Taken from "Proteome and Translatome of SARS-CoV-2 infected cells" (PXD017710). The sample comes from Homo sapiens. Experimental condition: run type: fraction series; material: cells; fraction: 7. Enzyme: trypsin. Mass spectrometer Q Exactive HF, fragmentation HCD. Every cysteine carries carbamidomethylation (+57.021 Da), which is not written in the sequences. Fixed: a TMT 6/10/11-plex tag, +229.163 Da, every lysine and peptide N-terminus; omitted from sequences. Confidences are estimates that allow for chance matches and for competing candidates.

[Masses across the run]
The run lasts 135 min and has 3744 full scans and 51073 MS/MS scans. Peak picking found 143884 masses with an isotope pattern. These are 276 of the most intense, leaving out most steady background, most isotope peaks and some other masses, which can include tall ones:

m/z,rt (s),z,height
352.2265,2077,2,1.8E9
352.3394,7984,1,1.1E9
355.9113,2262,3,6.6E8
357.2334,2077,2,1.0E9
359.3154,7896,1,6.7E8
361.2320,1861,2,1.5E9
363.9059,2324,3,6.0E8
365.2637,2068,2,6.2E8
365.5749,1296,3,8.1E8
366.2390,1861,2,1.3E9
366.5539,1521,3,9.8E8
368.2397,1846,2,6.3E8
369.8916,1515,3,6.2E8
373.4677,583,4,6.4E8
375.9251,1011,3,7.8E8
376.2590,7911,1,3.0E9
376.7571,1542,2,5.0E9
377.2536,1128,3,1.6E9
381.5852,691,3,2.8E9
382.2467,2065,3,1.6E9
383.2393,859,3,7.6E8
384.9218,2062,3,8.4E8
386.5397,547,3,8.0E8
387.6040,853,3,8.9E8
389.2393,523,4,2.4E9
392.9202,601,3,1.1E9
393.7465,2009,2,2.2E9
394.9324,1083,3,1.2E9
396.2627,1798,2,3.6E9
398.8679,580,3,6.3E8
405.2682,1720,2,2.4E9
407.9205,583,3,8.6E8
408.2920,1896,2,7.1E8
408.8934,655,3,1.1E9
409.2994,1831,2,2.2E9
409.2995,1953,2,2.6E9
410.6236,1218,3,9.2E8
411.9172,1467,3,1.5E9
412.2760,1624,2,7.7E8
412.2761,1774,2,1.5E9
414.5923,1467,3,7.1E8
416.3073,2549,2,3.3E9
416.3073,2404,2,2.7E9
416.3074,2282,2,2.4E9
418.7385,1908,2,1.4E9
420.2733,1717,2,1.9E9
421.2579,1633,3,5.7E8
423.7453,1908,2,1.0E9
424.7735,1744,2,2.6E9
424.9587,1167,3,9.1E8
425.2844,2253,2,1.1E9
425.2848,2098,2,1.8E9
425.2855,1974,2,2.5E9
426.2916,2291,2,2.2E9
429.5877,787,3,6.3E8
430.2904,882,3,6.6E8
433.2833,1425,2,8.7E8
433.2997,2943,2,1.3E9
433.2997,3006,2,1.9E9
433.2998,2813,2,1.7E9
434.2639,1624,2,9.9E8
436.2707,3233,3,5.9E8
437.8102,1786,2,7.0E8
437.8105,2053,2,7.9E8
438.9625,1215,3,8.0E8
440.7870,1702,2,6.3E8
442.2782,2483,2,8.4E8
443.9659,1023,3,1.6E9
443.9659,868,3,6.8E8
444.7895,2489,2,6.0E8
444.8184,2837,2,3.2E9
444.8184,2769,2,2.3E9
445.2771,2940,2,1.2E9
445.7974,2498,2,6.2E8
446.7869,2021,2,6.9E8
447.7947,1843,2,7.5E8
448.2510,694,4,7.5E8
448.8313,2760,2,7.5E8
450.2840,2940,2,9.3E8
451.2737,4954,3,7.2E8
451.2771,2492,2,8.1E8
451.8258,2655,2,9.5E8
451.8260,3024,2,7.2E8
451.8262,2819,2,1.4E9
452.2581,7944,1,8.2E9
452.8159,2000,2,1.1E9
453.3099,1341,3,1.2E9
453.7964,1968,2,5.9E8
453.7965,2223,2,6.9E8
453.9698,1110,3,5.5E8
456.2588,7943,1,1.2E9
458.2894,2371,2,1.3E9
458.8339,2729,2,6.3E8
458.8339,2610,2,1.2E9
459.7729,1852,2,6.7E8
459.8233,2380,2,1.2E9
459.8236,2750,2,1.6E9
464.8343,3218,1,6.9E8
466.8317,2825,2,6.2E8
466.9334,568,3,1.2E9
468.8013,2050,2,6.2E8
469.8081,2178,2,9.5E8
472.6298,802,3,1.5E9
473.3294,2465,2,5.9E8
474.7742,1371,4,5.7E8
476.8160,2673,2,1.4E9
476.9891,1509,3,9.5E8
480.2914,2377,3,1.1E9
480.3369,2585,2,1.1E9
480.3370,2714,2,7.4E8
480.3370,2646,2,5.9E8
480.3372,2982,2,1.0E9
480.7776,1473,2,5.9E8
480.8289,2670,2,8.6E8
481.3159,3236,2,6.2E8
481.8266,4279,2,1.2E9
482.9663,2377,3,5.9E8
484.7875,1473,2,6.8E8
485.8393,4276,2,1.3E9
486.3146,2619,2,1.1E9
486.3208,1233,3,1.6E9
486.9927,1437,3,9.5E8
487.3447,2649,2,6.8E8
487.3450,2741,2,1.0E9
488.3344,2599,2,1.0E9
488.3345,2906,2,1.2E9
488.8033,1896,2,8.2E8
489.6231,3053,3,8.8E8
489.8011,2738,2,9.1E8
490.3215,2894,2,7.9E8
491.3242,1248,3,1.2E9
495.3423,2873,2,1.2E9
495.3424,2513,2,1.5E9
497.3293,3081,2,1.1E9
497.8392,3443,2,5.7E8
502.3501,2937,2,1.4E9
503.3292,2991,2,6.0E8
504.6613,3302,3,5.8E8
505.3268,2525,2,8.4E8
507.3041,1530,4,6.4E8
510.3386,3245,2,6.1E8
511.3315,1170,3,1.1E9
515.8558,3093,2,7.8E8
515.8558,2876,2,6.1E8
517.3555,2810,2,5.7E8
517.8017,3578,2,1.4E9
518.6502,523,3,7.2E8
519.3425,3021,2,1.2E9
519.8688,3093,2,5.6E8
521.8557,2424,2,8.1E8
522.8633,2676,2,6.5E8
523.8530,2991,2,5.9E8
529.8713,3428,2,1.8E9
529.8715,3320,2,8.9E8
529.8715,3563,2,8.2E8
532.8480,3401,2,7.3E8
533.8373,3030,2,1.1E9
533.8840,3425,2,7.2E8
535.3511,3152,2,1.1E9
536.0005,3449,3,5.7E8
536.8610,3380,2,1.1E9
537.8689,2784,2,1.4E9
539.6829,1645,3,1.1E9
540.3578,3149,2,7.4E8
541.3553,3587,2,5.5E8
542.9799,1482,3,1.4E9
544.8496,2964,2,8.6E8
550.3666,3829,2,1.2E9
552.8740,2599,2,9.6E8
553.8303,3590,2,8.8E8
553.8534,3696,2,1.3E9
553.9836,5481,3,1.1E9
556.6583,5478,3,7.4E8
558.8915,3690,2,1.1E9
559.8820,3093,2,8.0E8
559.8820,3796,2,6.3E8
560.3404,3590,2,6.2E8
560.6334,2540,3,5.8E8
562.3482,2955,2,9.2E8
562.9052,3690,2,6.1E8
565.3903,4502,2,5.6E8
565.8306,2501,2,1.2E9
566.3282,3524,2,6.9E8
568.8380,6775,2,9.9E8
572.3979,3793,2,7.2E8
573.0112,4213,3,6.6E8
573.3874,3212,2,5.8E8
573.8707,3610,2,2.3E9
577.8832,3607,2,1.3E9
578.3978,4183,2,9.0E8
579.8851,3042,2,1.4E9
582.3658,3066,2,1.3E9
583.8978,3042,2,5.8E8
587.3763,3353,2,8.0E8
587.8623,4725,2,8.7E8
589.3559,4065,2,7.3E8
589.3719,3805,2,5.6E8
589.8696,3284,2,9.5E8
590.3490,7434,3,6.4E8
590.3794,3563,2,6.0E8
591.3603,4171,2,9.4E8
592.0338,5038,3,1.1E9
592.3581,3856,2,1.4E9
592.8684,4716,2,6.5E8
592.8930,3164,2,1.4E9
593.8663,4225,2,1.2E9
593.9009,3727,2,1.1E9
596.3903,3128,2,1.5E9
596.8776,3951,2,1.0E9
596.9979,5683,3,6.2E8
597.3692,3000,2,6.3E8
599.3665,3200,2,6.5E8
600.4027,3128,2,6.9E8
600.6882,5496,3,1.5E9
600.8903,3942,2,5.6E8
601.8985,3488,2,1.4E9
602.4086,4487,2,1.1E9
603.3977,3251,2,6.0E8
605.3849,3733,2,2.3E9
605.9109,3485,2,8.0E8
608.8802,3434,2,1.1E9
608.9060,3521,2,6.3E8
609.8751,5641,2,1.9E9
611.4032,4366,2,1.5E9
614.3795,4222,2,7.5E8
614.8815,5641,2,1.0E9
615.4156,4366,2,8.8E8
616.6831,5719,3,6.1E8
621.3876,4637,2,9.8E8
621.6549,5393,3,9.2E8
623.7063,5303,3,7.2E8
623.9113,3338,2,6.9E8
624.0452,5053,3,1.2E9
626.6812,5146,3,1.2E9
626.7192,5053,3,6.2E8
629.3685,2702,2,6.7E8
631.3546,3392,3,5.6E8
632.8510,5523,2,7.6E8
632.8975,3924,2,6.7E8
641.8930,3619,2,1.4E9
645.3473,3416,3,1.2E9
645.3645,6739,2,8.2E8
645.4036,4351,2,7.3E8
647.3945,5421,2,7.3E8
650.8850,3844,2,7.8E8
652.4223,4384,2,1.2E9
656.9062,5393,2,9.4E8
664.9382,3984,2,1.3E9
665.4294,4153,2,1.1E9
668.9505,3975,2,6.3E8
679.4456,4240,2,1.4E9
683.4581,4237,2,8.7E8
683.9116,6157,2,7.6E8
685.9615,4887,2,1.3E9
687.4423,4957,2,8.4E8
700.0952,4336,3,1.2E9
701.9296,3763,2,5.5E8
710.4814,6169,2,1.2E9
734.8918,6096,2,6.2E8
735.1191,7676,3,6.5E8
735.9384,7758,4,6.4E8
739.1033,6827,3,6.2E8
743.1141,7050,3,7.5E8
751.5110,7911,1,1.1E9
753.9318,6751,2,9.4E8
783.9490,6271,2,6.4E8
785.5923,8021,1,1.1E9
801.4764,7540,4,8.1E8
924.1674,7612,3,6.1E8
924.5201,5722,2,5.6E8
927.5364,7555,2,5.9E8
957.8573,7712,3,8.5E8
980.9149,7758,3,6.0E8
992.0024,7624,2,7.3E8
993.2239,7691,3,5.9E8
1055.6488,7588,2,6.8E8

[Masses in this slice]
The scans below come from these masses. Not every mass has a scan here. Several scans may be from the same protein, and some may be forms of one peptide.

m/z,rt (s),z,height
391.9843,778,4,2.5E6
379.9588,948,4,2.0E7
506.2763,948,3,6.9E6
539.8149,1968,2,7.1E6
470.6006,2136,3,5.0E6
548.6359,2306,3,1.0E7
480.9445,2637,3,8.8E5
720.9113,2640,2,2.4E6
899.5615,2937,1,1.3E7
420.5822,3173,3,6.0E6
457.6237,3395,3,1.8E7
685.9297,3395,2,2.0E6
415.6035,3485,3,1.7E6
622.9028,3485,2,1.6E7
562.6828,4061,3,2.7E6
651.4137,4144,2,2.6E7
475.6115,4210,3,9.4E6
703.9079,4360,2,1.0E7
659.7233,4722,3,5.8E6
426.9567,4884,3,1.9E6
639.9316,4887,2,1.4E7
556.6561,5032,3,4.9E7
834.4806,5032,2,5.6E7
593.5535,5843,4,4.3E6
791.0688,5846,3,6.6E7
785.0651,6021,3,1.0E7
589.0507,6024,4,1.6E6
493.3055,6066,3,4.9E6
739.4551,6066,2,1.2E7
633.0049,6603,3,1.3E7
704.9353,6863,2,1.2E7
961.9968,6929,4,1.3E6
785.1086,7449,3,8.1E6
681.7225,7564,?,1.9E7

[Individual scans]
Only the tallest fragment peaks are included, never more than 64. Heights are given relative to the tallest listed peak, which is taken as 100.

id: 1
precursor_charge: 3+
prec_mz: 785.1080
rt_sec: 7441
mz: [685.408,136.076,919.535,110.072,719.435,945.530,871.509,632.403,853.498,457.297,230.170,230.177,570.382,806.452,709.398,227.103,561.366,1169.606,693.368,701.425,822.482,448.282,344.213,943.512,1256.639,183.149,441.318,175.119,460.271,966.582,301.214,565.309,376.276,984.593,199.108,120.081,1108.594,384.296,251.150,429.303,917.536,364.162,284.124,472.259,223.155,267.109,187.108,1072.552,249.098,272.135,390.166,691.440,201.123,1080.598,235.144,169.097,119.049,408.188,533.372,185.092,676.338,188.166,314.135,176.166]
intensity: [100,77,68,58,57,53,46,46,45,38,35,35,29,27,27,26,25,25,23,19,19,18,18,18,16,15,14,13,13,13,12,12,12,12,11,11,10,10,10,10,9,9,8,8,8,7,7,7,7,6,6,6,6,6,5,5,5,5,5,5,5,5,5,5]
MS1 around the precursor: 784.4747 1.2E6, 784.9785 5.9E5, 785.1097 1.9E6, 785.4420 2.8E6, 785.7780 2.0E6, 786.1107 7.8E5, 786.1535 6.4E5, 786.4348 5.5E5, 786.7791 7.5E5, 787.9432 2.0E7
Peak annotations:
* 175.12 = y1 +R
* 565.31 = y4 +YLN
* 693.37 = y5 +Q
* 806.45 = y6 +L
* 943.51 = y7 +H
* 472.26 = y7++
* 1072.55 = y8 +E
* 1169.61 = y9 +P
* 1256.64 = y10 +S
* 344.21 = b1 +N
* 457.30 = b2 +L
* 570.38 = b3 +I
* 685.41 = b4 +D
* 871.51 = b6 +VS
* 984.59 = b7 +L
* 272.14 = y2-NH3
* 676.34 = y5-NH3
* 853.50 = b6-H2O
* 966.58 = b7-H2O
* 429.30 = a2
* 169.10 = VS-H2O internal
* 185.09 = SP internal
* 187.11 = VS internal
* 199.11 = PE-CO internal
* 201.12 = SL internal
* 223.16 = HL-CO internal
* 227.10 = PE internal
* 249.10 = EH-H2O internal
* 251.15 = HL internal
* 267.11 = EH internal
* 314.14 = SPE internal
* 364.16 = PEH internal
* 110.07 = H immonium
* 136.08 = Y immonium
* 230.17 = tag ion
Best candidate: NLIDVSLLSPEHLQYLNR
Assignment confidence: near certain
Other contenders: none found
Protein: Xaa-Pro aminopeptidase 2 (XPNPEP2, O43895)

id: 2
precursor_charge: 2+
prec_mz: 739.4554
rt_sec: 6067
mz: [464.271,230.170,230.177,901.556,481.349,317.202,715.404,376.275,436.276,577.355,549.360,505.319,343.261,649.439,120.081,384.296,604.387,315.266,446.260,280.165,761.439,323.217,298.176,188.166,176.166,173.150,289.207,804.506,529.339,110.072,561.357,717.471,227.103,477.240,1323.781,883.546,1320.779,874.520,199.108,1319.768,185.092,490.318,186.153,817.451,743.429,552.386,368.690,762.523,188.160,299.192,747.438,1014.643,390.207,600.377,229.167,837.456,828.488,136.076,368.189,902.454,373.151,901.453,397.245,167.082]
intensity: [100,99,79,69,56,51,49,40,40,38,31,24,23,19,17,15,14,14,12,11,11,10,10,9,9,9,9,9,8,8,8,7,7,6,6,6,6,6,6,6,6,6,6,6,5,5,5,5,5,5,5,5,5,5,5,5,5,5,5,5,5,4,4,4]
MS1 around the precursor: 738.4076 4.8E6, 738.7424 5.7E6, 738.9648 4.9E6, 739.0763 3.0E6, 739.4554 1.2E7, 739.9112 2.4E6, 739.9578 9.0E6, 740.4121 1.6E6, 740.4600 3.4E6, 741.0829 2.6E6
Peak annotations:
* 376.28 = y1 +K
* 505.32 = y2 +E
* 604.39 = y3 +V
* 717.47 = y4 +L
* 804.51 = y5 +S
* 901.56 = y6 +P
* 1014.64 = y7 +I
* 317.20 = b1 +S
* 464.27 = b2 +F
* 577.36 = b3 +I
* 761.44 = b5 +PS
* 874.52 = b6 +L
* 883.55 = y6-H2O
* 446.26 = b2-H2O
* 743.43 = b5-H2O
* 289.21 = a1
* 436.28 = a2
* 549.36 = a3
* 167.08 = PS-H2O internal
* 185.09 = PS internal
* 280.17 = IPS-H2O internal
* 298.18 = IPS internal
* 397.25 = PSLV internal
* 120.08 = F immonium
* 230.17 = tag ion
Best candidate: SFIPSLVEK
Assignment confidence: near certain
Other contenders: none found
Protein: Ribosome biogenesis protein BOP1 (BOP1, Q14137)

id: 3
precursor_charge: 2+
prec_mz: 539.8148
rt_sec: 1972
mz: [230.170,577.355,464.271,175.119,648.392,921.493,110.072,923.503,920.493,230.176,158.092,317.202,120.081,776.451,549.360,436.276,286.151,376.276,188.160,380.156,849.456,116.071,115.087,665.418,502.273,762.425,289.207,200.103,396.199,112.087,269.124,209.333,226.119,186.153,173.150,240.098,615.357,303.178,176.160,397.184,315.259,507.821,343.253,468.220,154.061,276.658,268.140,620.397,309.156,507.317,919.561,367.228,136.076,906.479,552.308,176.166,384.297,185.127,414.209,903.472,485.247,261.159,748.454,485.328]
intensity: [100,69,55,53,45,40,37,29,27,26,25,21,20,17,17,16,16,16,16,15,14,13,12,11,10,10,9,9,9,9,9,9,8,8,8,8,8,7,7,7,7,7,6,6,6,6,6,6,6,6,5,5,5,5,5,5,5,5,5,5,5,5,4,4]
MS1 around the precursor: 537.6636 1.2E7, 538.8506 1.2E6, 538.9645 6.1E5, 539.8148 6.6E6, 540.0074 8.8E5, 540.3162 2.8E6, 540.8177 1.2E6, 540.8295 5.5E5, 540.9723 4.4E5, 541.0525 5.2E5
Peak annotations:
* 175.12 = y1 +R
* 303.18 = y2 +Q
* 502.27 = y4 +AQ
* 615.36 = y5 +L
* 762.43 = y6 +F
* 317.20 = b1 +S
* 464.27 = b2 +F
* 577.36 = b3 +L
* 648.39 = b4 +A
* 776.45 = b5 +Q
* 158.09 = y1-NH3
* 286.15 = y2-NH3
* 414.21 = y3-NH3
* 485.25 = y4-NH3
* 289.21 = a1
* 436.28 = a2
* 549.36 = a3
* 620.40 = a4
* 748.45 = a5
* 185.13 = LA internal
* 200.10 = AQ internal
* 261.16 = FL internal
* 112.09 = R-NH3 immonium
* 120.08 = F immonium
* 230.17 = tag ion
Best candidate: SFLAQQR
Assignment confidence: near certain
Other contenders: none found
Protein: Protein Hook homolog 2 (HOOK2, Q96ED9) (or a close relative)

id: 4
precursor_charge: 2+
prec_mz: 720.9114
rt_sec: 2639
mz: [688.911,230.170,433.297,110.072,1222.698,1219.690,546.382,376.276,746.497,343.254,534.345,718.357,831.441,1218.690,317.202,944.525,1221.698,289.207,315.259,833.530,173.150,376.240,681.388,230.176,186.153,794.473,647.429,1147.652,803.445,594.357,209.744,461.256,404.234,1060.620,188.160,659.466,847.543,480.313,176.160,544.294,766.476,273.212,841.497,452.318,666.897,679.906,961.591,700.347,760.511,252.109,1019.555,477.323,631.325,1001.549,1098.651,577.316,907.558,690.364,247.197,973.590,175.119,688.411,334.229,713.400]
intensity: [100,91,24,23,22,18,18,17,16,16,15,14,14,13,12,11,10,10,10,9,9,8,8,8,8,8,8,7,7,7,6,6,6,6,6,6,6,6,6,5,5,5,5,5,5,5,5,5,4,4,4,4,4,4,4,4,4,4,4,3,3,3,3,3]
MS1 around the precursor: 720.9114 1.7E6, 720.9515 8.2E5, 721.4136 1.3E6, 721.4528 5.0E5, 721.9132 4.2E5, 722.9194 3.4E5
Peak annotations:
* 376.28 = y1 +K
* 433.30 = y2 +G
* 546.38 = y3 +L
* 659.47 = y4 +L
* 746.50 = y5 +S
* 833.53 = y6 +S
* 317.20 = b1 +S
* 404.23 = b2 +S
* 461.26 = b3 +G
* 973.59 = y8-CH4SO
* 1060.62 = y9-CH4SO
* 544.29 = b4-CH4SO
* 631.33 = b5-CH4SO
* 718.36 = b6-CH4SO
* 831.44 = b7-CH4SO
* 944.53 = b8-CH4SO
* 1001.55 = b9-CH4SO
* 289.21 = a1
* 376.24 = a2
* 688.91 = prec-CH4SO++
* 230.17 = tag ion
Best candidate: SSGM(ox)SSLLGK
Assignment confidence: near certain
Other contenders: none found
Protein: Craniofacial development protein 1 (CFDP1, Q9UEE9)

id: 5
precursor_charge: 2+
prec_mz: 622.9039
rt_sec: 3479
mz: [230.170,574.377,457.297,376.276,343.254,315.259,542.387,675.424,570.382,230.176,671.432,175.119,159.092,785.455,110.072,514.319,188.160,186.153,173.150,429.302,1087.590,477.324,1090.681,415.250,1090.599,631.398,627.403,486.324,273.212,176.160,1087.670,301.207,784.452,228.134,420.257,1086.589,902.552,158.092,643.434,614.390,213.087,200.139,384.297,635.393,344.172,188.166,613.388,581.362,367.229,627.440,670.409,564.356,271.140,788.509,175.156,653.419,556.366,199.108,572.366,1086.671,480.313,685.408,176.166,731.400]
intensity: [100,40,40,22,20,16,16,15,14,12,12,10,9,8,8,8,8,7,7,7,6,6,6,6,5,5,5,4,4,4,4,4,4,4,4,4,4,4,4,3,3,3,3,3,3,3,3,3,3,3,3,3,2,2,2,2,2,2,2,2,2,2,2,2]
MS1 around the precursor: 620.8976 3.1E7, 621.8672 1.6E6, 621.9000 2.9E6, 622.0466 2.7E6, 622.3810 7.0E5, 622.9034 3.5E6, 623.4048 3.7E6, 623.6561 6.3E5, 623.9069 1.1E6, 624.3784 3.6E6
Peak annotations:
* 376.28 = y1 +K
* 477.32 = y2 +T
* 574.38 = y3 +P
* 675.42 = y4 +T
* 788.51 = y5 +I
* 902.55 = y6 +N
* 343.25 = b1 +L
* 457.30 = b2 +N
* 570.38 = b3 +I
* 671.43 = b4 +T
* 556.37 = y3-H2O
* 653.42 = b4-H2O
* 315.26 = a1
* 429.30 = a2
* 542.39 = a3
* 643.43 = a4
* 614.39 = prec-NH3++
* 199.11 = TP internal
* 200.14 = NI-CO internal
* 228.13 = NI internal
* 230.17 = tag ion
Best candidate: LNITPTK
Assignment confidence: near certain
Other contenders: none found
Protein: Transcription elongation factor SPT6 (SUPT6H, Q7KZ85)
Likely co-fragmented peptide: ANVVGNVWR [z=2] - y1 175.12, b2 415.25, b3 514.32, b4 613.39, b5 670.41, b6 784.45

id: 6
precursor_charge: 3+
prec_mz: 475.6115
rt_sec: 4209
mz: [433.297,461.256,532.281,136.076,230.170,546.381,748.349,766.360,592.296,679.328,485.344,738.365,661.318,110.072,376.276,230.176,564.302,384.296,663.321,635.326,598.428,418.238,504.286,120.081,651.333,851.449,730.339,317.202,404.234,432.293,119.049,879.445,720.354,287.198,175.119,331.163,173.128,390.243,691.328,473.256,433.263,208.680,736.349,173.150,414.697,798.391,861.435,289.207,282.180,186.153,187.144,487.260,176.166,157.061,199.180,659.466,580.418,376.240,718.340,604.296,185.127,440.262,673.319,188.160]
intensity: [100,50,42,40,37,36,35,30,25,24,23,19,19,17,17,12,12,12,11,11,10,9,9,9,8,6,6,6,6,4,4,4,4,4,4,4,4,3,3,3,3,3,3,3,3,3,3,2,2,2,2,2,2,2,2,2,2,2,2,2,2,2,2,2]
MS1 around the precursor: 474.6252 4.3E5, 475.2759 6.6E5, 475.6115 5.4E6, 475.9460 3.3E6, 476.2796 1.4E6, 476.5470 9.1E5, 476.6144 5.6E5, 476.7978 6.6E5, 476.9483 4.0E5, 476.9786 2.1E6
Compared with scan 4, the neutral mass is about 16.00 Da lighter. Shared peaks include scan 4's b1, b2, b3, y1, y2, y3 and y4.
Peak annotations:
* 376.28 = y1 +K
* 433.30 = y2 +G
* 546.38 = y3 +L
* 659.47 = y4 +L
* 317.20 = b1 +S
* 404.23 = b2 +S
* 461.26 = b3 +G
* 592.30 = b4 +M
* 679.33 = b5 +S
* 766.36 = b6 +S
* 879.45 = b7 +L
* 661.32 = b5-H2O
* 748.35 = b6-H2O
* 861.44 = b7-H2O
* 289.21 = a1
* 376.24 = a2
* 433.26 = a3
* 564.30 = a4
* 651.33 = a5
* 738.37 = a6
* 851.45 = a7
* 230.17 = tag ion
Best candidate: SSGMSSLLGK
Assignment confidence: near certain
Other contenders: none found
Protein: Craniofacial development protein 1 (CFDP1, Q9UEE9)

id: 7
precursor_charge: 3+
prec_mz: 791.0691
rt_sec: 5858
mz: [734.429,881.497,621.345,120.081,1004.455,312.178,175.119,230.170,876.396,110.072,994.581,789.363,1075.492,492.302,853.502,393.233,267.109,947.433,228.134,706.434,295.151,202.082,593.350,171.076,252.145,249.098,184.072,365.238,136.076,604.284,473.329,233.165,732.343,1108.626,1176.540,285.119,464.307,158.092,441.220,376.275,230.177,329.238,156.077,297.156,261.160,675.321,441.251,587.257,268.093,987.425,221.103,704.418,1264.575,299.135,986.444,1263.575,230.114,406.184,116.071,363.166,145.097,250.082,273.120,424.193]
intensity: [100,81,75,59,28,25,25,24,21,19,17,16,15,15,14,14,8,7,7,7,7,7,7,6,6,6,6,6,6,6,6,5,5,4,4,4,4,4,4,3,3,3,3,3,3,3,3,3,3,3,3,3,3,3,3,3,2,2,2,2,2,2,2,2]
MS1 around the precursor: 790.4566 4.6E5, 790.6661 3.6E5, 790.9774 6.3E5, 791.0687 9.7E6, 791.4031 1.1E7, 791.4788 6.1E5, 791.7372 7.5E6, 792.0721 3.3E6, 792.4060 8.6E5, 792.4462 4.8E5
Peak annotations:
* 175.12 = y1 +R
* 312.18 = y2 +H
* 441.22 = y3 +E
* 604.28 = y4 +Y
* 675.32 = y5 +A
* 732.34 = y6 +G
* 789.36 = y7 +G
* 876.40 = y8 +S
* 947.43 = y9 +A
* 1004.46 = y10 +G
* 1075.49 = y11 +A
* 1176.54 = y12 +T
* 1263.58 = y13 +S
* 393.23 = b1 +Y
* 492.30 = b2 +V
* 621.35 = b3 +E
* 734.43 = b4 +L
* 881.50 = b5 +F
* 994.58 = b6 +L
* 1108.63 = b7 +N
* 158.09 = y1-NH3
* 295.15 = y2-NH3
* 424.19 = y3-NH3
* 587.26 = y4-NH3
* 986.44 = y10-H2O
* 987.43 = y10-NH3
* 365.24 = a1
* 464.31 = a2
* 593.35 = a3
* 706.43 = a4
* 853.50 = a5
* 184.07 = NS-H2O internal
* 202.08 = NS internal
* 228.13 = LN internal
* 230.11 = TAG internal
* 233.17 = LF-CO internal
* 249.10 = EH-H2O internal
* 261.16 = LF internal
* 267.11 = EH internal
* 273.12 = GASG internal
* 110.07 = H immonium
* 120.08 = F immonium
* 136.08 = Y immonium
* 230.17 = tag ion
* 1264.58 = y13 iso1
Best candidate: YVELFLNSTAGASGGAYEHR
Assignment confidence: near certain
Other contenders: none found
Protein: Heterogeneous nuclear ribonucleoprotein H (HNRNPH1, P31943)

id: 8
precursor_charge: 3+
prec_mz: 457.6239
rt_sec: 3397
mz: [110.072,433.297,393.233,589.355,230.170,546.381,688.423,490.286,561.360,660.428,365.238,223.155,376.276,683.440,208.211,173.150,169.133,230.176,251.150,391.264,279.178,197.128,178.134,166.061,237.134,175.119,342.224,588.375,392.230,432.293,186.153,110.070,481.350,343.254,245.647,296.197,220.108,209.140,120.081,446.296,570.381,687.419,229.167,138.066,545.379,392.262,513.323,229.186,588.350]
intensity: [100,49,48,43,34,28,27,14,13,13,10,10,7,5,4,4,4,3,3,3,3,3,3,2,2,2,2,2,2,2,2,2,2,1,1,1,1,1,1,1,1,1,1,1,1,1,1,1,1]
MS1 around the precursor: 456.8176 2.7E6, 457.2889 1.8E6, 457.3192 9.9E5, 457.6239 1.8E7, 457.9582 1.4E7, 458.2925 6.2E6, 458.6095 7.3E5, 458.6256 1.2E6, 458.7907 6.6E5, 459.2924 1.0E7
Peak annotations:
* 376.28 = y1 +K
* 433.30 = y2 +G
* 546.38 = y3 +I
* 683.44 = y4 +H
* 342.22 = y4++
* 393.23 = b1 +Y
* 490.29 = b2 +P
* 589.36 = b3 +V
* 688.42 = b4 +V
* 365.24 = a1
* 561.36 = a3
* 660.43 = a4
* 169.13 = PV-CO internal
* 197.13 = PV internal
* 209.14 = VH-CO internal
* 223.16 = HI-CO internal
* 237.13 = VH internal
* 251.15 = HI internal
* 296.20 = PVV internal
* 110.07 = H immonium
* 230.17 = tag ion
Best candidate: YPVVHIGK
Assignment confidence: near certain
Other contenders: none found
Protein: Procollagen-lysine,2-oxoglutarate 5-dioxygenase 2 (PLOD2, O00469)

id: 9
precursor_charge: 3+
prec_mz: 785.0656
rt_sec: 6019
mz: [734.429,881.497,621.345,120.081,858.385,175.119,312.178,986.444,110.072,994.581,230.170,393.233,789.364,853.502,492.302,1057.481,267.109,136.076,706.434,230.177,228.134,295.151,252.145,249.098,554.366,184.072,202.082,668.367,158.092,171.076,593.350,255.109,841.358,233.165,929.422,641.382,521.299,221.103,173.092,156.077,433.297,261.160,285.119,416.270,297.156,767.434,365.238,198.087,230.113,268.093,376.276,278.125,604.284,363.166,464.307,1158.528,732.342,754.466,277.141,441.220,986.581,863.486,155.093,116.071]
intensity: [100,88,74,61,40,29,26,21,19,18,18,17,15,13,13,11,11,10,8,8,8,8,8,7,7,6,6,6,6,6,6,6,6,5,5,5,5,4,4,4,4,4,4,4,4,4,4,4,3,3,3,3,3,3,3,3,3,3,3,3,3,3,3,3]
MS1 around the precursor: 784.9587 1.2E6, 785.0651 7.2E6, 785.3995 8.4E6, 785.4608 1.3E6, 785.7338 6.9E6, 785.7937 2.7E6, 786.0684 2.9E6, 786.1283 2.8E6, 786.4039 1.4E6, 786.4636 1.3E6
Against scan 7, this peptide measures about 18.01 Da lighter. Shared peaks include that scan's b5, b6, y1, y2, y3, y4, y6 and y7. Shifted by that mass: scan 7's y8 to 858.39, y9 to 929.42, y10 to 986.44, y11 to 1057.48, y12 to 1158.53.
Peak annotations:
* 175.12 = y1 +R
* 312.18 = y2 +H
* 441.22 = y3 +E
* 604.28 = y4 +Y
* 732.34 = y6 +GA
* 789.36 = y7 +G
* 858.39 = y8 +S(-h2o)
* 929.42 = y9 +A
* 986.44 = y10 +G
* 1057.48 = y11 +A
* 1158.53 = y12 +T
* 393.23 = b1 +Y
* 492.30 = b2 +V
* 621.35 = b3 +E
* 734.43 = b4 +L
* 881.50 = b5 +F
* 994.58 = b6 +L
* 158.09 = y1-NH3
* 295.15 = y2-NH3
* 841.36 = y8-NH3
* 863.49 = b5-H2O
* 365.24 = a1
* 464.31 = a2
* 593.35 = a3
* 706.43 = a4
* 853.50 = a5
* 173.09 = TA internal
* 184.07 = S(-h2o)GG internal
* 198.09 = GAS(-h2o) internal
* 202.08 = NS internal
* 228.13 = LN internal
* 230.11 = TAG internal
* 233.17 = LF-CO internal
* 249.10 = EH-H2O internal
* 255.11 = GAS(-h2o)G internal
* 261.16 = LF internal
* 267.11 = EH internal
* 110.07 = H immonium
* 120.08 = F immonium
* 136.08 = Y immonium
* 230.17 = tag ion
Best candidate: YVELFLNSTAGAS(-h2o)GGAYEHR
Assignment confidence: very likely
Other contenders: none found
Protein: Heterogeneous nuclear ribonucleoprotein H (HNRNPH1, P31943)

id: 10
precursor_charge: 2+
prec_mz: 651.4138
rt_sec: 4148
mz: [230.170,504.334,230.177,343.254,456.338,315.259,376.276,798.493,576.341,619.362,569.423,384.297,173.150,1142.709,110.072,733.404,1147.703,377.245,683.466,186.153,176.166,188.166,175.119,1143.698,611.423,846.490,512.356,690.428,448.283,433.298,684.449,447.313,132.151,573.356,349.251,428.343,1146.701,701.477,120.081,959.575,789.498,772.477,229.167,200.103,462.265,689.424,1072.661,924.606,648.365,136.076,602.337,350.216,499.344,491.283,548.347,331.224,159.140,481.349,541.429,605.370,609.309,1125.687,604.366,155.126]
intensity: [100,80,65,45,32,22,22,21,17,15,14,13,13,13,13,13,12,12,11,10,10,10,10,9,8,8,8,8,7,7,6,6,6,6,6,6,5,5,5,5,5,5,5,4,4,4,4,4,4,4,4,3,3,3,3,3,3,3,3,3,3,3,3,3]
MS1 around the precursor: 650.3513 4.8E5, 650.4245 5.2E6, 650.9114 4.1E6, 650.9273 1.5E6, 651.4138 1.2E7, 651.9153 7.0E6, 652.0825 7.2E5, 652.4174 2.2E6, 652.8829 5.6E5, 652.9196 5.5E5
Peak annotations:
* 376.28 = y1 +K
* 604.37 = y3 +NN
* 733.40 = y4 +E
* 846.49 = y5 +L
* 959.58 = y6 +L
* 343.25 = b1 +L
* 456.34 = b2 +L
* 569.42 = b3 +L
* 315.26 = a1
* 428.34 = a2
* 541.43 = a3
* 230.17 = tag ion
Best candidate: LLLENNK
Assignment confidence: likely
Other contenders: none found
Protein: Interleukin-18 receptor 1 (IL18R1, Q13478), if the peptide is right

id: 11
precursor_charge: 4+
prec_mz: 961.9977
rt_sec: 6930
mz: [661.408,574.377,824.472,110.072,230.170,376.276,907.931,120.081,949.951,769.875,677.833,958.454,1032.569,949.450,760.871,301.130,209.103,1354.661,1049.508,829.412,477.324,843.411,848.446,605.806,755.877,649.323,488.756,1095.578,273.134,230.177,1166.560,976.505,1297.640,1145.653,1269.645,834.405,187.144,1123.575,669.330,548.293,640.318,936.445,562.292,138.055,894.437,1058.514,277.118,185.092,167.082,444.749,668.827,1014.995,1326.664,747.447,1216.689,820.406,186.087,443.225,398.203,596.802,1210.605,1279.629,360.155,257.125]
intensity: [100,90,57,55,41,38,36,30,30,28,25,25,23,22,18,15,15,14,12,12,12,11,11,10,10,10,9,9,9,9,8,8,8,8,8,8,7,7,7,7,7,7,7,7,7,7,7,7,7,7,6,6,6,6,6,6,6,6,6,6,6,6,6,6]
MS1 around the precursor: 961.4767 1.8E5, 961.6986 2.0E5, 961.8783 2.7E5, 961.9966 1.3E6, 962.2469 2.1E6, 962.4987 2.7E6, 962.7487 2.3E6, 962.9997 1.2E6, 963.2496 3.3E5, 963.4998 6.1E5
Peak annotations:
* 376.28 = y1 +K
* 477.32 = y2 +T
* 574.38 = y3 +P
* 661.41 = y4 +S
* 824.47 = y5 +Y
* 1032.57 = y7 +AH
* 1145.65 = y8 +L
* 1216.69 = y9 +A
* 848.45 = b5
* 976.51 = b6 +Q
* 488.76 = b6++
* 1123.58 = b7 +F
* 562.29 = b7++
* 1210.61 = b8 +S
* 605.81 = b8++
* 1297.64 = b9 +S
* 649.32 = b9++
* 1354.66 = b10 +G
* 677.83 = b10++
* 769.88 = b12++ +PS
* 843.41 = b13++ +F
* 907.93 = b14++ +E
* 958.45 = b15++ +T
* 1015.00 = b16++ +I
* 1058.51 = b17++ +S
* 1279.63 = b22++
* 596.80 = b8-H2O++
* 640.32 = b9-H2O++
* 668.83 = b10-H2O++
* 760.87 = b12-H2O++
* 834.41 = b13-H2O++
* 949.45 = b15-H2O++
* 1049.51 = b17-H2O++
* 1095.58 = a7
* 1269.65 = a9
* 1326.66 = a10
* 167.08 = PS-H2O internal
* 185.09 = PS internal
* 186.09 = NA internal
* 209.10 = AH internal
* 257.13 = NAA internal
* 273.13 = HY-CO internal
* 277.12 = FE internal
* 301.13 = HY internal
* 110.07 = H immonium
* 120.08 = F immonium
* 230.17 = tag ion
* 669.33 = b10-H2O++ iso1
* 949.95 = b15-H2O++ iso1
Best candidate: FRGEEQFSSGPSFETISASGLNAALAHYSPTK
Assignment confidence: near certain
Other contenders: none found
Protein: Xaa-Pro aminopeptidase 2 (XPNPEP2, O43895)

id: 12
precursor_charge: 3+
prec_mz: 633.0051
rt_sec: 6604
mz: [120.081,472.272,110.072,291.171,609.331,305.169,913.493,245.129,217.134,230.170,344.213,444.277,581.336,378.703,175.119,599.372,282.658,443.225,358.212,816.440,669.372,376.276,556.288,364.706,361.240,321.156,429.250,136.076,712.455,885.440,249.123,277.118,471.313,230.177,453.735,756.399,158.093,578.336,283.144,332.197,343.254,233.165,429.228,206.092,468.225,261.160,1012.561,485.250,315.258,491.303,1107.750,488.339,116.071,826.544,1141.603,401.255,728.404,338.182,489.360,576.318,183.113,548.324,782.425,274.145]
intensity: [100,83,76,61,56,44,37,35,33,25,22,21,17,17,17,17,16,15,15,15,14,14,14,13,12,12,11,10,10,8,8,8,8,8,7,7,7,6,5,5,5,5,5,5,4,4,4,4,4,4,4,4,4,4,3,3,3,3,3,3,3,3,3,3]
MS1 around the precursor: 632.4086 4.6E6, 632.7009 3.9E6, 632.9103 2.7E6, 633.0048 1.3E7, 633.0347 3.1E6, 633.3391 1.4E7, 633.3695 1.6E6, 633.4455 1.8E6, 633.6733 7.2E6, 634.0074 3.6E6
Peak annotations:
* 175.12 = y1 +R
* 338.18 = y2 +Y
* 485.25 = y3 +F
* 556.29 = y4 +A
* 669.37 = y5 +I
* 816.44 = y6 +F
* 913.49 = y7 +P
* 1012.56 = y8 +V
* 1141.60 = y9 +E
* 344.21 = b1 +N
* 472.27 = b2 +Q
* 609.33 = b3 +H
* 305.17 = b3++
* 756.40 = b4 +F
* 378.70 = b4++
* 885.44 = b5 +E
* 443.23 = b5++
* 158.09 = y1-NH3
* 321.16 = y2-NH3
* 468.23 = y3-NH3
* 444.28 = a2
* 581.34 = a3
* 728.40 = a4
* 217.13 = PF-CO internal
* 233.17 = FI-CO internal
* 245.13 = PF internal
* 249.12 = FE-CO internal
* 261.16 = FI internal
* 277.12 = FE internal
* 332.20 = FIA internal
* 358.21 = PFI internal
* 429.25 = PFIA internal
* 576.32 = PFIAF internal
* 110.07 = H immonium
* 120.08 = F immonium
* 136.08 = Y immonium
* 230.17 = tag ion
Best candidate: NQHFEVPFIAFYR
Assignment confidence: near certain
Other contenders: none found
Protein: Transcription elongation factor SPT6 (SUPT6H, Q7KZ85)

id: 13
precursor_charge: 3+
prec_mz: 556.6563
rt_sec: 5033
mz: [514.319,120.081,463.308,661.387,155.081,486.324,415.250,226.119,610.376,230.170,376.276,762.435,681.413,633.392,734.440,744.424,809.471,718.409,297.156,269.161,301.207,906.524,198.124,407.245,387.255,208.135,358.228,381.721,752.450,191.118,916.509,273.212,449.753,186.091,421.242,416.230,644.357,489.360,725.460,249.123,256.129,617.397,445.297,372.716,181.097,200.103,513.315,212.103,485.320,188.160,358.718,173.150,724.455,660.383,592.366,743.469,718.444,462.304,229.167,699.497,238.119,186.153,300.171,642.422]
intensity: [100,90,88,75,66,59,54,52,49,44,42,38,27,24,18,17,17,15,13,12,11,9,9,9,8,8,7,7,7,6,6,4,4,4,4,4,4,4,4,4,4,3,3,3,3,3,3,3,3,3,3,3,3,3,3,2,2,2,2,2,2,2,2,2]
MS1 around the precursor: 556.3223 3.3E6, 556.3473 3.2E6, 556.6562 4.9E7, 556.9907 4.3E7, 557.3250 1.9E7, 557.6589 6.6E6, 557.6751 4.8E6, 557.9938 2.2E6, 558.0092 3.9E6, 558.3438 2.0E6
Peak annotations:
* 376.28 = y1 +K
* 463.31 = y2 +S
* 610.38 = y3 +F
* 681.41 = y4 +A
* 752.45 = y5 +A
* 809.47 = y6 +G
* 906.52 = y7 +P
* 301.21 = b1 +A
* 358.23 = b2 +G
* 415.25 = b3 +G
* 514.32 = b4 +V
* 661.39 = b5 +F
* 762.44 = b6 +T
* 916.51 = b8 +PG
* 445.30 = y2-H2O
* 592.37 = y3-H2O
* 734.44 = y5-H2O
* 744.42 = b6-H2O
* 273.21 = a1
* 387.26 = a3
* 486.32 = a4
* 633.39 = a5
* 155.08 = PG internal
* 200.10 = GAA internal
* 226.12 = PGA internal
* 238.12 = TPG-H2O internal
* 249.12 = FT internal
* 256.13 = TPG internal
* 297.16 = PGAA internal
* 120.08 = F immonium
* 230.17 = tag ion
Best candidate: AGGVFTPGAAFSK
Assignment confidence: near certain
Other contenders: none found
Protein: Saccharopine dehydrogenase-like oxidoreductase (SCCPDH, Q8NBX0)

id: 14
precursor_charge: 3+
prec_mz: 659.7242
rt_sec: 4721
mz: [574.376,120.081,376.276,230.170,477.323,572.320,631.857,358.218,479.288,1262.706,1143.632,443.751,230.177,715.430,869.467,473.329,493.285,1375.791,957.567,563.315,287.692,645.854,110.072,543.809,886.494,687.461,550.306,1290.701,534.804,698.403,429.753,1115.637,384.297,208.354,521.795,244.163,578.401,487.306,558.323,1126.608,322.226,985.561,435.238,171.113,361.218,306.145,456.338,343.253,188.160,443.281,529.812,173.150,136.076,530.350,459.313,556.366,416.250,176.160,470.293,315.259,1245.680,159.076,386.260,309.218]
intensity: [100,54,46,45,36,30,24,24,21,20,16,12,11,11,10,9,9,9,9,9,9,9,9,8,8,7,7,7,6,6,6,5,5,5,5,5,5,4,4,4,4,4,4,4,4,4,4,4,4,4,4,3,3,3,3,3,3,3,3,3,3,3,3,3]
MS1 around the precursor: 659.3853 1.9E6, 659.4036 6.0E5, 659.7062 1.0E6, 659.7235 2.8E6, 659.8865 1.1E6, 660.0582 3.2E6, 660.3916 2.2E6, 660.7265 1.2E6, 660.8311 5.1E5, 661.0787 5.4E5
Peak annotations:
* 376.28 = y1 +K
* 477.32 = y2 +T
* 574.38 = y3 +P
* 287.69 = y3++
* 687.46 = y4 +I
* 244.16 = b2++ +TR
* 715.43 = b4 +LD
* 358.22 = b4++
* 886.49 = b6 +NG
* 443.75 = b6++
* 985.56 = b7 +V
* 493.29 = b7++
* 543.81 = b8++ +T
* 1143.63 = b9 +G
* 572.32 = b9++
* 1290.70 = b10 +F
* 645.85 = b10++
* 459.31 = y2-H2O
* 556.37 = y3-H2O
* 470.29 = b2-NH3
* 698.40 = b4-NH3
* 869.47 = b6-NH3
* 435.24 = b6-NH3++
* 534.80 = b8-H2O++
* 1126.61 = b9-NH3
* 563.32 = b9-H2O++
* 957.57 = a7
* 1115.64 = a9
* 1262.71 = a10
* 159.08 = TG internal
* 306.15 = TGF internal
* 120.08 = F immonium
* 230.17 = tag ion
Best candidate: TRLDNGVTGFIPTK
Assignment confidence: near certain
Other contenders: none found
Protein: Transcription elongation factor SPT6 (SUPT6H, Q7KZ85)

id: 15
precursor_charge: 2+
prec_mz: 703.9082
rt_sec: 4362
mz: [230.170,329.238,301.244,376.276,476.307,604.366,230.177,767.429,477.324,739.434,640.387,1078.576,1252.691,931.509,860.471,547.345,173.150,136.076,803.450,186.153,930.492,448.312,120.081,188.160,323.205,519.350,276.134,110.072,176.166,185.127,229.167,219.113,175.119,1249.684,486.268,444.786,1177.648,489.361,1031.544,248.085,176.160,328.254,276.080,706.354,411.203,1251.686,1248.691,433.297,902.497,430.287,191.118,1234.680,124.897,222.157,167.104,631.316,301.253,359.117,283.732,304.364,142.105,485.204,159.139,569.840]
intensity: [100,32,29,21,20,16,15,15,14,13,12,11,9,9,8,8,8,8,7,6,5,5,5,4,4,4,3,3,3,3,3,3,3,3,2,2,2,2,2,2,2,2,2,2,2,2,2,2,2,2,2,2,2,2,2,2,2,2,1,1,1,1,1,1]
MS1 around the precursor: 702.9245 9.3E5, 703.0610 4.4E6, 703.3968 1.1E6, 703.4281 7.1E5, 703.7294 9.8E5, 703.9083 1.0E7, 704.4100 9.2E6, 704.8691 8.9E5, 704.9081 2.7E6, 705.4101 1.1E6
Peak annotations:
* 376.28 = y1 +K
* 477.32 = y2 +T
* 640.39 = y3 +Y
* 803.45 = y4 +Y
* 860.47 = y5 +G
* 931.51 = y6 +A
* 1078.58 = y7 +F
* 329.24 = b1 +V
* 476.31 = b2 +F
* 547.35 = b3 +A
* 604.37 = b4 +G
* 767.43 = b5 +Y
* 930.49 = b6 +Y
* 1031.54 = b7 +T
* 301.24 = a1
* 448.31 = a2
* 519.35 = a3
* 739.43 = a5
* 902.50 = a6
* 191.12 = FA-CO internal
* 219.11 = FA internal
* 276.13 = FAG internal
* 485.20 = GYYT internal
* 120.08 = F immonium
* 136.08 = Y immonium
* 230.17 = tag ion
Best candidate: VFAGYYTK
Assignment confidence: near certain
Other contenders: none found
Protein: Procollagen-lysine,2-oxoglutarate 5-dioxygenase 2 (PLOD2, O00469)

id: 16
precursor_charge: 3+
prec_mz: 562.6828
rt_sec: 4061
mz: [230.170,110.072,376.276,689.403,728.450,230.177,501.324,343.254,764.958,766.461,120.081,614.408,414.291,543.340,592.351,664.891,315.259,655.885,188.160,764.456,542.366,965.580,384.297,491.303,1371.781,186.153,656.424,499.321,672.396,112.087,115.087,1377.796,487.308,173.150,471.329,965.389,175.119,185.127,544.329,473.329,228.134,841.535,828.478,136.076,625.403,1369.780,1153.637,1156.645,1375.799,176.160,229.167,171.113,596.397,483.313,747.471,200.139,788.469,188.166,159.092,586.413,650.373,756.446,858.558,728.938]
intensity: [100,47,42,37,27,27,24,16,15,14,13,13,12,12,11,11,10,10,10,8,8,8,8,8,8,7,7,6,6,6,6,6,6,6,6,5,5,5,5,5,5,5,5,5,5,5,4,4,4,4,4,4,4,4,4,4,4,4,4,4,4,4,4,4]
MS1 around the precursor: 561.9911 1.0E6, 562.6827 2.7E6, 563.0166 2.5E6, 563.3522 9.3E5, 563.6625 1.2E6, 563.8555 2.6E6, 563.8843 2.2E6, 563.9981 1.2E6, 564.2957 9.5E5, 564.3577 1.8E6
Peak annotations:
* 376.28 = y1 +K
* 491.30 = y2 +D
* 592.35 = y3 +T
* 689.40 = y4 +P
* 672.40 = y10++
* 343.25 = b1 +L
* 414.29 = b2 +A
* 501.32 = b3 +S
* 614.41 = b4 +L
* 728.45 = b5 +N
* 841.54 = b6 +L
* 499.32 = b7++ +R
* 655.89 = b10++ +PTD
* 828.48 = y5-NH3
* 483.31 = b3-H2O
* 596.40 = b4-H2O
* 315.26 = a1
* 473.33 = a3
* 586.41 = a4
* 112.09 = R-NH3 immonium
* 230.17 = tag ion
Best candidate: LASLNLRPTDK
Assignment confidence: near certain
Other contenders: none found
Protein: Protein Hook homolog 2 (HOOK2, Q96ED9)

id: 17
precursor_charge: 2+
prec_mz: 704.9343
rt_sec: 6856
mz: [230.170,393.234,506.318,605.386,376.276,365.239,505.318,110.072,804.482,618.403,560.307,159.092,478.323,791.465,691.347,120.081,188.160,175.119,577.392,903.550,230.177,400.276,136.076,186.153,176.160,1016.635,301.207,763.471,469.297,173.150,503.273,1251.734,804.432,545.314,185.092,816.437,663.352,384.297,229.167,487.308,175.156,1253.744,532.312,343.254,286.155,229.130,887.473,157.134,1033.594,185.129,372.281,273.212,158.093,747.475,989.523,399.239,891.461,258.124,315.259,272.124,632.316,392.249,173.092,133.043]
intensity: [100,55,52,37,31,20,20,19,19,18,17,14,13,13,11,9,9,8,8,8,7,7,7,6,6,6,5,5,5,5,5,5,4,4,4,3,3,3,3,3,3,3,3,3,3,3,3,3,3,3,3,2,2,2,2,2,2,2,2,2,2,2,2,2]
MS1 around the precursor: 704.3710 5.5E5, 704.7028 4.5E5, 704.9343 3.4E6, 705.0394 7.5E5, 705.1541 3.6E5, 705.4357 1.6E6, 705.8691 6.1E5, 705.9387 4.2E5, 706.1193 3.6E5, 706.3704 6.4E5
Peak annotations:
* 376.28 = y1 +K
* 505.32 = y2 +E
* 618.40 = y3 +L
* 804.48 = y4 +W
* 903.55 = y5 +V
* 1016.64 = y6 +L
* 393.23 = b1 +Y
* 506.32 = b2 +L
* 605.39 = b3 +V
* 791.47 = b4 +W
* 1033.59 = b6 +LE
* 487.31 = y2-H2O
* 365.24 = a1
* 478.32 = a2
* 577.39 = a3
* 763.47 = a4
* 286.16 = VW internal
* 399.24 = LVW internal
* 136.08 = Y immonium
* 159.09 = W immonium
* 230.17 = tag ion
Best candidate: YLVWLEK
Assignment confidence: near certain
Other contenders: none found
Protein: Xaa-Pro aminopeptidase 2 (XPNPEP2, O43895)

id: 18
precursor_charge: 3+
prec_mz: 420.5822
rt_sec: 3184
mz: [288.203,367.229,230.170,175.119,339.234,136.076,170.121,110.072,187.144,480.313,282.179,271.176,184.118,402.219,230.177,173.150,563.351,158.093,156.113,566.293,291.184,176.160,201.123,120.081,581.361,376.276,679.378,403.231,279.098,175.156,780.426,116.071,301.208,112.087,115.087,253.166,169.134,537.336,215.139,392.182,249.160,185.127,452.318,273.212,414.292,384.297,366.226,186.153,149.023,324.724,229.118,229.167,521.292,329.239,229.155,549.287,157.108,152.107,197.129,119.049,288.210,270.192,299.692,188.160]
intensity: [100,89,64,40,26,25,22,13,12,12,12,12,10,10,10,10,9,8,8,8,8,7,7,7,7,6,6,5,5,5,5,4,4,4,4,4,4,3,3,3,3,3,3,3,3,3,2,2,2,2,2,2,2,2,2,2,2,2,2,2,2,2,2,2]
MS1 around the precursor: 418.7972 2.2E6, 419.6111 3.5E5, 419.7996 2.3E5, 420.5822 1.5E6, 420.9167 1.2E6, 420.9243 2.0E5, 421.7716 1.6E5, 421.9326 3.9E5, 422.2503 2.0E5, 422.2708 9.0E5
Peak annotations:
* 175.12 = y1 +R
* 288.20 = y2 +I
* 403.23 = y3 +D
* 566.29 = y4 +Y
* 679.38 = y5 +L
* 780.43 = y6 +T
* 367.23 = b1 +H
* 184.12 = b1++
* 480.31 = b2 +I
* 581.36 = b3 +T
* 291.18 = b3++
* 157.11 = y1-H2O
* 158.09 = y1-NH3
* 270.19 = y2-H2O
* 271.18 = y2-NH3
* 563.35 = b3-H2O
* 282.18 = b3-H2O++
* 339.23 = a1
* 452.32 = a2
* 187.14 = IT-CO internal
* 197.13 = IT-H2O internal
* 201.12 = DI-CO internal
* 215.14 = IT internal
* 229.12 = DI internal
* 279.10 = YD internal
* 392.18 = LYD internal
* 110.07 = H immonium
* 112.09 = R-NH3 immonium
* 136.08 = Y immonium
* 230.17 = tag ion
Best candidate: HITLYDIR
Assignment confidence: near certain
Other contenders: none found
Protein: Transcription elongation factor SPT6 (SUPT6H, Q7KZ85)

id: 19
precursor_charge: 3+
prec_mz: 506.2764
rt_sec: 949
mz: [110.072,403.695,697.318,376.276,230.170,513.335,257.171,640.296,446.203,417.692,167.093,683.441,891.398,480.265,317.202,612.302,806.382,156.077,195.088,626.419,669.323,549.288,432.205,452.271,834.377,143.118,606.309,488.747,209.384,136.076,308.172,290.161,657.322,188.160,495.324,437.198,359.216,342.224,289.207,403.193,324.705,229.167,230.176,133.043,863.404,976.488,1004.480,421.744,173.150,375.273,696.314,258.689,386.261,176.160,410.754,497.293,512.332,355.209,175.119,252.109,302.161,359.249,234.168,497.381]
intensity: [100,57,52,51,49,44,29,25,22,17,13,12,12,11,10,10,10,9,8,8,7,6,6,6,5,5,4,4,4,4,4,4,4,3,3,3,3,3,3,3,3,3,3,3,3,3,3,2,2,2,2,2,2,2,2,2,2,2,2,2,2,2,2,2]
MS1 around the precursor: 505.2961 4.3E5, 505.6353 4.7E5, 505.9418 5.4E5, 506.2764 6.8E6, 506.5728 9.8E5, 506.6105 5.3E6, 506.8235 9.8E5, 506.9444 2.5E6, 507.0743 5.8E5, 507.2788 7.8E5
Peak annotations:
* 376.28 = y1 +K
* 513.34 = y2 +H
* 257.17 = y2++
* 626.42 = y3 +I
* 683.44 = y4 +G
* 342.22 = y4++
* 410.75 = y5++ +H
* 317.20 = b1 +S
* 480.27 = b2 +Y
* 640.30 = b3 +C
* 697.32 = b4 +G
* 834.38 = b5 +H
* 417.69 = b5++
* 891.40 = b6 +G
* 446.20 = b6++
* 1004.48 = b7 +I
* 359.25 = y1-NH3
* 495.32 = y2-H2O
* 437.20 = b6-H2O++
* 289.21 = a1
* 452.27 = a2
* 612.30 = a3
* 669.32 = a4
* 806.38 = a5
* 863.40 = a6
* 976.49 = a7
* 167.09 = GH-CO internal
* 195.09 = GH internal
* 252.11 = GHG internal
* 308.17 = HGI internal
* 110.07 = H immonium
* 133.04 = C(cam) immonium
* 136.08 = Y immonium
* 230.17 = tag ion
Best candidate: SYCGHGIHK
Assignment confidence: near certain
Other contenders: none found
Protein: Methionine aminopeptidase 1 (METAP1, P53582)

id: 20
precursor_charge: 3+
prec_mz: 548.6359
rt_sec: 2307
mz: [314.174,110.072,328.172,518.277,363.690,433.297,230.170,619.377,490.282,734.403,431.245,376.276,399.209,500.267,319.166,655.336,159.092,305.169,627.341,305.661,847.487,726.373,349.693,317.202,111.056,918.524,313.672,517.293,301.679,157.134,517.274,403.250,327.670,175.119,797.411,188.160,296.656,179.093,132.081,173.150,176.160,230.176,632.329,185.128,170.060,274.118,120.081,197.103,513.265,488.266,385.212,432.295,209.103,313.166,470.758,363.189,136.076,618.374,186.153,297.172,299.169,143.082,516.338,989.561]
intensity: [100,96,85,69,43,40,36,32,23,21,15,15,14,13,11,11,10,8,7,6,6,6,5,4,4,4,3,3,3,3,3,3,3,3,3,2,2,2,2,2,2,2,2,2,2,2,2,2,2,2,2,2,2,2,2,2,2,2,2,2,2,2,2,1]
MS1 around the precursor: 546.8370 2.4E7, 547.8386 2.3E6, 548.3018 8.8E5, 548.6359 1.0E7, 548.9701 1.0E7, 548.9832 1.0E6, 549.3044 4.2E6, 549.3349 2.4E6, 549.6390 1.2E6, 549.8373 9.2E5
Peak annotations:
* 376.28 = y1 +K
* 433.30 = y2 +G
* 619.38 = y3 +W
* 734.40 = y4 +D
* 847.49 = y5 +I
* 918.52 = y6 +A
* 989.56 = y7 +A
* 317.20 = b1 +S
* 431.25 = b2 +N
* 518.28 = b3 +S
* 655.34 = b4 +H
* 328.17 = b4++
* 726.37 = b5 +A
* 363.69 = b5++
* 797.41 = b6 +A
* 399.21 = b6++
* 513.27 = b8++ +ID
* 301.68 = y3-NH3++
* 500.27 = b3-H2O
* 319.17 = b4-H2O++
* 403.25 = a2
* 490.28 = a3
* 627.34 = a4
* 143.08 = AA internal
* 157.13 = AI-CO internal
* 185.13 = AI internal
* 209.10 = HA internal
* 110.07 = H immonium
* 159.09 = W immonium
* 230.17 = tag ion
Best candidate: SNSHAAIDWGK
Assignment confidence: near certain
Other contenders: none found
Protein: Transcription elongation factor SPT6 (SUPT6H, Q7KZ85)

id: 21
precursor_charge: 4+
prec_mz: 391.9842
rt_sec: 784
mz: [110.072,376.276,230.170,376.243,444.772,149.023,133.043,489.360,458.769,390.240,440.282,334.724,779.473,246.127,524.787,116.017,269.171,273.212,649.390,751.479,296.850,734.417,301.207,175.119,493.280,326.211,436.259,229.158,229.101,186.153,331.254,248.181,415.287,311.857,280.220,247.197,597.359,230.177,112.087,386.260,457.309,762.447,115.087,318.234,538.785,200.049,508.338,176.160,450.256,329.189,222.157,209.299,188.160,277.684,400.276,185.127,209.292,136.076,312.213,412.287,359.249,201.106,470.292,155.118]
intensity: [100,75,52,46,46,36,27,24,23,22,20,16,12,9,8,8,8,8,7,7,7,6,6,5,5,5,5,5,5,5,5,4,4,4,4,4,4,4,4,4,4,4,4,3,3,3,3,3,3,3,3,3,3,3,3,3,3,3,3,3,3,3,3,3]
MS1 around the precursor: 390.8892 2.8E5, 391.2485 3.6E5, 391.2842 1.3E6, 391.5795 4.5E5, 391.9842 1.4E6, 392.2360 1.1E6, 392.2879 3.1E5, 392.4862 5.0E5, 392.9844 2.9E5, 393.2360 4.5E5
Peak annotations:
* 376.28 = y1 +K
* 489.36 = y2 +L
* 649.39 = y3 +C
* 301.21 = b1 +A
* 457.31 = b2 +R
* 229.16 = b2++
* 277.68 = b3++ +P
* 326.21 = b4++ +P
* 779.47 = b5 +Q
* 390.24 = b5++
* 458.77 = b6++ +H
* 538.79 = b7++ +C
* 359.25 = y1-NH3
* 440.28 = b2-NH3
* 269.17 = b3-NH3++
* 762.45 = b5-NH3
* 450.26 = b6-NH3++
* 273.21 = a1
* 751.48 = a5
* 110.07 = H immonium
* 112.09 = R-NH3 immonium
* 133.04 = C(cam) immonium
* 230.17 = tag ion
Best candidate: ARPPQHCLK
Assignment confidence: near certain
Other contenders: none found
Protein: Phospholipid phosphatase 2 (PLPP2, O43688)

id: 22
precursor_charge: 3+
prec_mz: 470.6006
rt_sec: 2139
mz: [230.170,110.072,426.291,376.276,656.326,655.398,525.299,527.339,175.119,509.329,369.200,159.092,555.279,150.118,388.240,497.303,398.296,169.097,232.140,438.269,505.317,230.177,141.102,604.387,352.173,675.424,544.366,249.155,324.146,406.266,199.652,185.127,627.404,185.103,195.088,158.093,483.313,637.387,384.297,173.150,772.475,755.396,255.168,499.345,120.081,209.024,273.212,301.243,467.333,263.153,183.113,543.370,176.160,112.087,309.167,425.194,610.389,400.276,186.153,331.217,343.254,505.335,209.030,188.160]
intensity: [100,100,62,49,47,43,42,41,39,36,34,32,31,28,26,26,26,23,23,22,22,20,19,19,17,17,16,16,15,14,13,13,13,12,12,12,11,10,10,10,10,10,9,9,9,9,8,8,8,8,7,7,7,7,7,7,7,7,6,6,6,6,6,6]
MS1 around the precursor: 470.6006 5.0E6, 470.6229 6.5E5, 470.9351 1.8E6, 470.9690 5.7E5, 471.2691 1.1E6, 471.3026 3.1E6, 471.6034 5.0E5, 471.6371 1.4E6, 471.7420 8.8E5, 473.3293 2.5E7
Peak annotations:
* 175.12 = y1 +R
* 232.14 = y2 +G
* 369.20 = y3 +H
* 185.10 = y3++
* 555.28 = y4 +W
* 656.33 = y5 +T
* 755.40 = y6 +V
* 426.29 = b2 +PV
* 527.34 = b3 +T
* 655.40 = b4 +Q
* 158.09 = y1-NH3
* 352.17 = y3-NH3
* 509.33 = b3-H2O
* 637.39 = b4-H2O
* 398.30 = a2
* 499.35 = a3
* 627.40 = a4
* 195.09 = HG internal
* 324.15 = WH internal
* 425.19 = TWH internal
* 110.07 = H immonium
* 112.09 = R-NH3 immonium
* 159.09 = W immonium
* 230.17 = tag ion
Best candidate: PVTQVTWHGR
Assignment confidence: near certain
Other contenders: none found
Protein: Ribosome biogenesis protein BOP1 (BOP1, Q14137)

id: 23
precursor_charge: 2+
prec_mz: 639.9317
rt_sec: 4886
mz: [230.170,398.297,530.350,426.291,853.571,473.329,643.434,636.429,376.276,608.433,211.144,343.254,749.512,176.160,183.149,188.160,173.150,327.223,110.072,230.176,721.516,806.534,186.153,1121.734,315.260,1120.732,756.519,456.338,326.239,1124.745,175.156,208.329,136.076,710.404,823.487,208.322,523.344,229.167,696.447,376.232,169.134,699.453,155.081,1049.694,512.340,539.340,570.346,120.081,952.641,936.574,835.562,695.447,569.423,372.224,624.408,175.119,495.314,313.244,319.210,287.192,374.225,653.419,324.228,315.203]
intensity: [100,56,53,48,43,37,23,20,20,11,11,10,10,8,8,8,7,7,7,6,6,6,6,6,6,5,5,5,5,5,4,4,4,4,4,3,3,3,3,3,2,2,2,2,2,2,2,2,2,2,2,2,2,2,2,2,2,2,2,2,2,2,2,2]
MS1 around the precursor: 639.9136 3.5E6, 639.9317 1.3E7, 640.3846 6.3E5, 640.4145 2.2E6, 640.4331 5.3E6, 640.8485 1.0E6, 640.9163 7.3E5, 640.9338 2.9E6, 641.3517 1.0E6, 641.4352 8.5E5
Peak annotations:
* 376.28 = y1 +K
* 473.33 = y2 +P
* 530.35 = y3 +G
* 643.43 = y4 +I
* 756.52 = y5 +L
* 853.57 = y6 +P
* 952.64 = y7 +V
* 327.22 = b1 +P
* 426.29 = b2 +V
* 523.34 = b3 +P
* 636.43 = b4 +L
* 749.51 = b5 +I
* 806.53 = b6 +G
* 512.34 = y3-H2O
* 398.30 = a2
* 608.43 = a4
* 721.52 = a5
* 155.08 = GP internal
* 183.15 = PL-CO internal
* 211.14 = PL internal
* 324.23 = PLI internal
* 230.17 = tag ion
Best candidate: PVPLIGPK
Assignment confidence: near certain
Other contenders: none found
Protein: Saccharopine dehydrogenase-like oxidoreductase (SCCPDH, Q8NBX0)

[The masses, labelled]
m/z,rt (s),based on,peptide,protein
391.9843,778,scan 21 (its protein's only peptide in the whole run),ARPPQHCLK,PLPP2 (rests on one peptide)
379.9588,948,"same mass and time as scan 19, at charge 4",SYCGHGIHK,METAP1
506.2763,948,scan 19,SYCGHGIHK,METAP1
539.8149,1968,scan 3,SFLAQQR,HOOK2 (or a close relative)
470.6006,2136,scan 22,PVTQVTWHGR,BOP1
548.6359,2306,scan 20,SNSHAAIDWGK,SUPT6H
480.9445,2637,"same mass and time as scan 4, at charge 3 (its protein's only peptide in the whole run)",SSGM(ox)SSLLGK,CFDP1 (rests on one peptide)
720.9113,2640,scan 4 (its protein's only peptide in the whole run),SSGM(ox)SSLLGK,CFDP1 (rests on one peptide)
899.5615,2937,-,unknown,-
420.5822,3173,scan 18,HITLYDIR,SUPT6H
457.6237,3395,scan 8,YPVVHIGK,PLOD2
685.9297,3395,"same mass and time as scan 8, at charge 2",YPVVHIGK,PLOD2
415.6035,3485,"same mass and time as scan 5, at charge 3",LNITPTK,SUPT6H
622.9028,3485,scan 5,LNITPTK,SUPT6H
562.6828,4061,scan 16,LASLNLRPTDK,HOOK2
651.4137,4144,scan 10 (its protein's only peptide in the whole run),LLLENNK (uncertain),"IL18R1, if the peptide is right (rests on one peptide)"
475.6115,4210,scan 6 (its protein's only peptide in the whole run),SSGMSSLLGK,CFDP1 (rests on one peptide)
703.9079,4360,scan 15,VFAGYYTK,PLOD2
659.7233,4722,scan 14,TRLDNGVTGFIPTK,SUPT6H
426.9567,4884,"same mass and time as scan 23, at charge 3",PVPLIGPK,SCCPDH
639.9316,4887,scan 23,PVPLIGPK,SCCPDH
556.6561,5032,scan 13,AGGVFTPGAAFSK,SCCPDH
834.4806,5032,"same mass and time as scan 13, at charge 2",AGGVFTPGAAFSK,SCCPDH
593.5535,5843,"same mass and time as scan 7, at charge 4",YVELFLNSTAGASGGAYEHR,HNRNPH1
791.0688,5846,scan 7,YVELFLNSTAGASGGAYEHR,HNRNPH1
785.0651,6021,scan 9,YVELFLNSTAGAS(-h2o)GGAYEHR,HNRNPH1
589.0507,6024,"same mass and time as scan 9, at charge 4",YVELFLNSTAGAS(-h2o)GGAYEHR,HNRNPH1
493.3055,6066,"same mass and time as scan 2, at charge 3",SFIPSLVEK,BOP1
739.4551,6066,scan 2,SFIPSLVEK,BOP1
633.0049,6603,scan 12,NQHFEVPFIAFYR,SUPT6H
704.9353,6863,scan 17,YLVWLEK,XPNPEP2
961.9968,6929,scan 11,FRGEEQFSSGPSFETISASGLNAALAHYSPTK,XPNPEP2
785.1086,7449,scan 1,NLIDVSLLSPEHLQYLNR,XPNPEP2
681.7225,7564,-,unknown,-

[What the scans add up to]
- Scans 1, 11 and 17: 3 peptides of Xaa-Pro aminopeptidase 2 (XPNPEP2, O43895). These scans cover residues 379-385, 404-435 and 599-616 of its 674 residues.
- Scans 2 and 22: 2 peptides of Ribosome biogenesis protein BOP1 (BOP1, Q14137). These scans cover residues 245-253 and 536-545 of its 746 residues.
- Scans 3 and 16: 2 peptides of Protein Hook homolog 2 (HOOK2, Q96ED9). These scans cover residues 689-695 and 708-718 of its 719 residues. 1 of the peptides could also come from a close relative.
- Scans 5, 12, 14, 18 and 20: 5 peptides of Transcription elongation factor SPT6 (SUPT6H, Q7KZ85). These scans cover residues 368-380, 616-622, 1120-1127, 1230-1243 and 1666-1676 of its 1726 residues.
- Scans 8 and 15: 2 peptides of Procollagen-lysine,2-oxoglutarate 5-dioxygenase 2 (PLOD2, O00469). These scans cover residues 154-161 and 637-644 of its 737 residues.
- Scans 13 and 23: 2 peptides of Saccharopine dehydrogenase-like oxidoreductase (SCCPDH, Q8NBX0). These scans cover residues 221-228 and 395-407 of its 429 residues.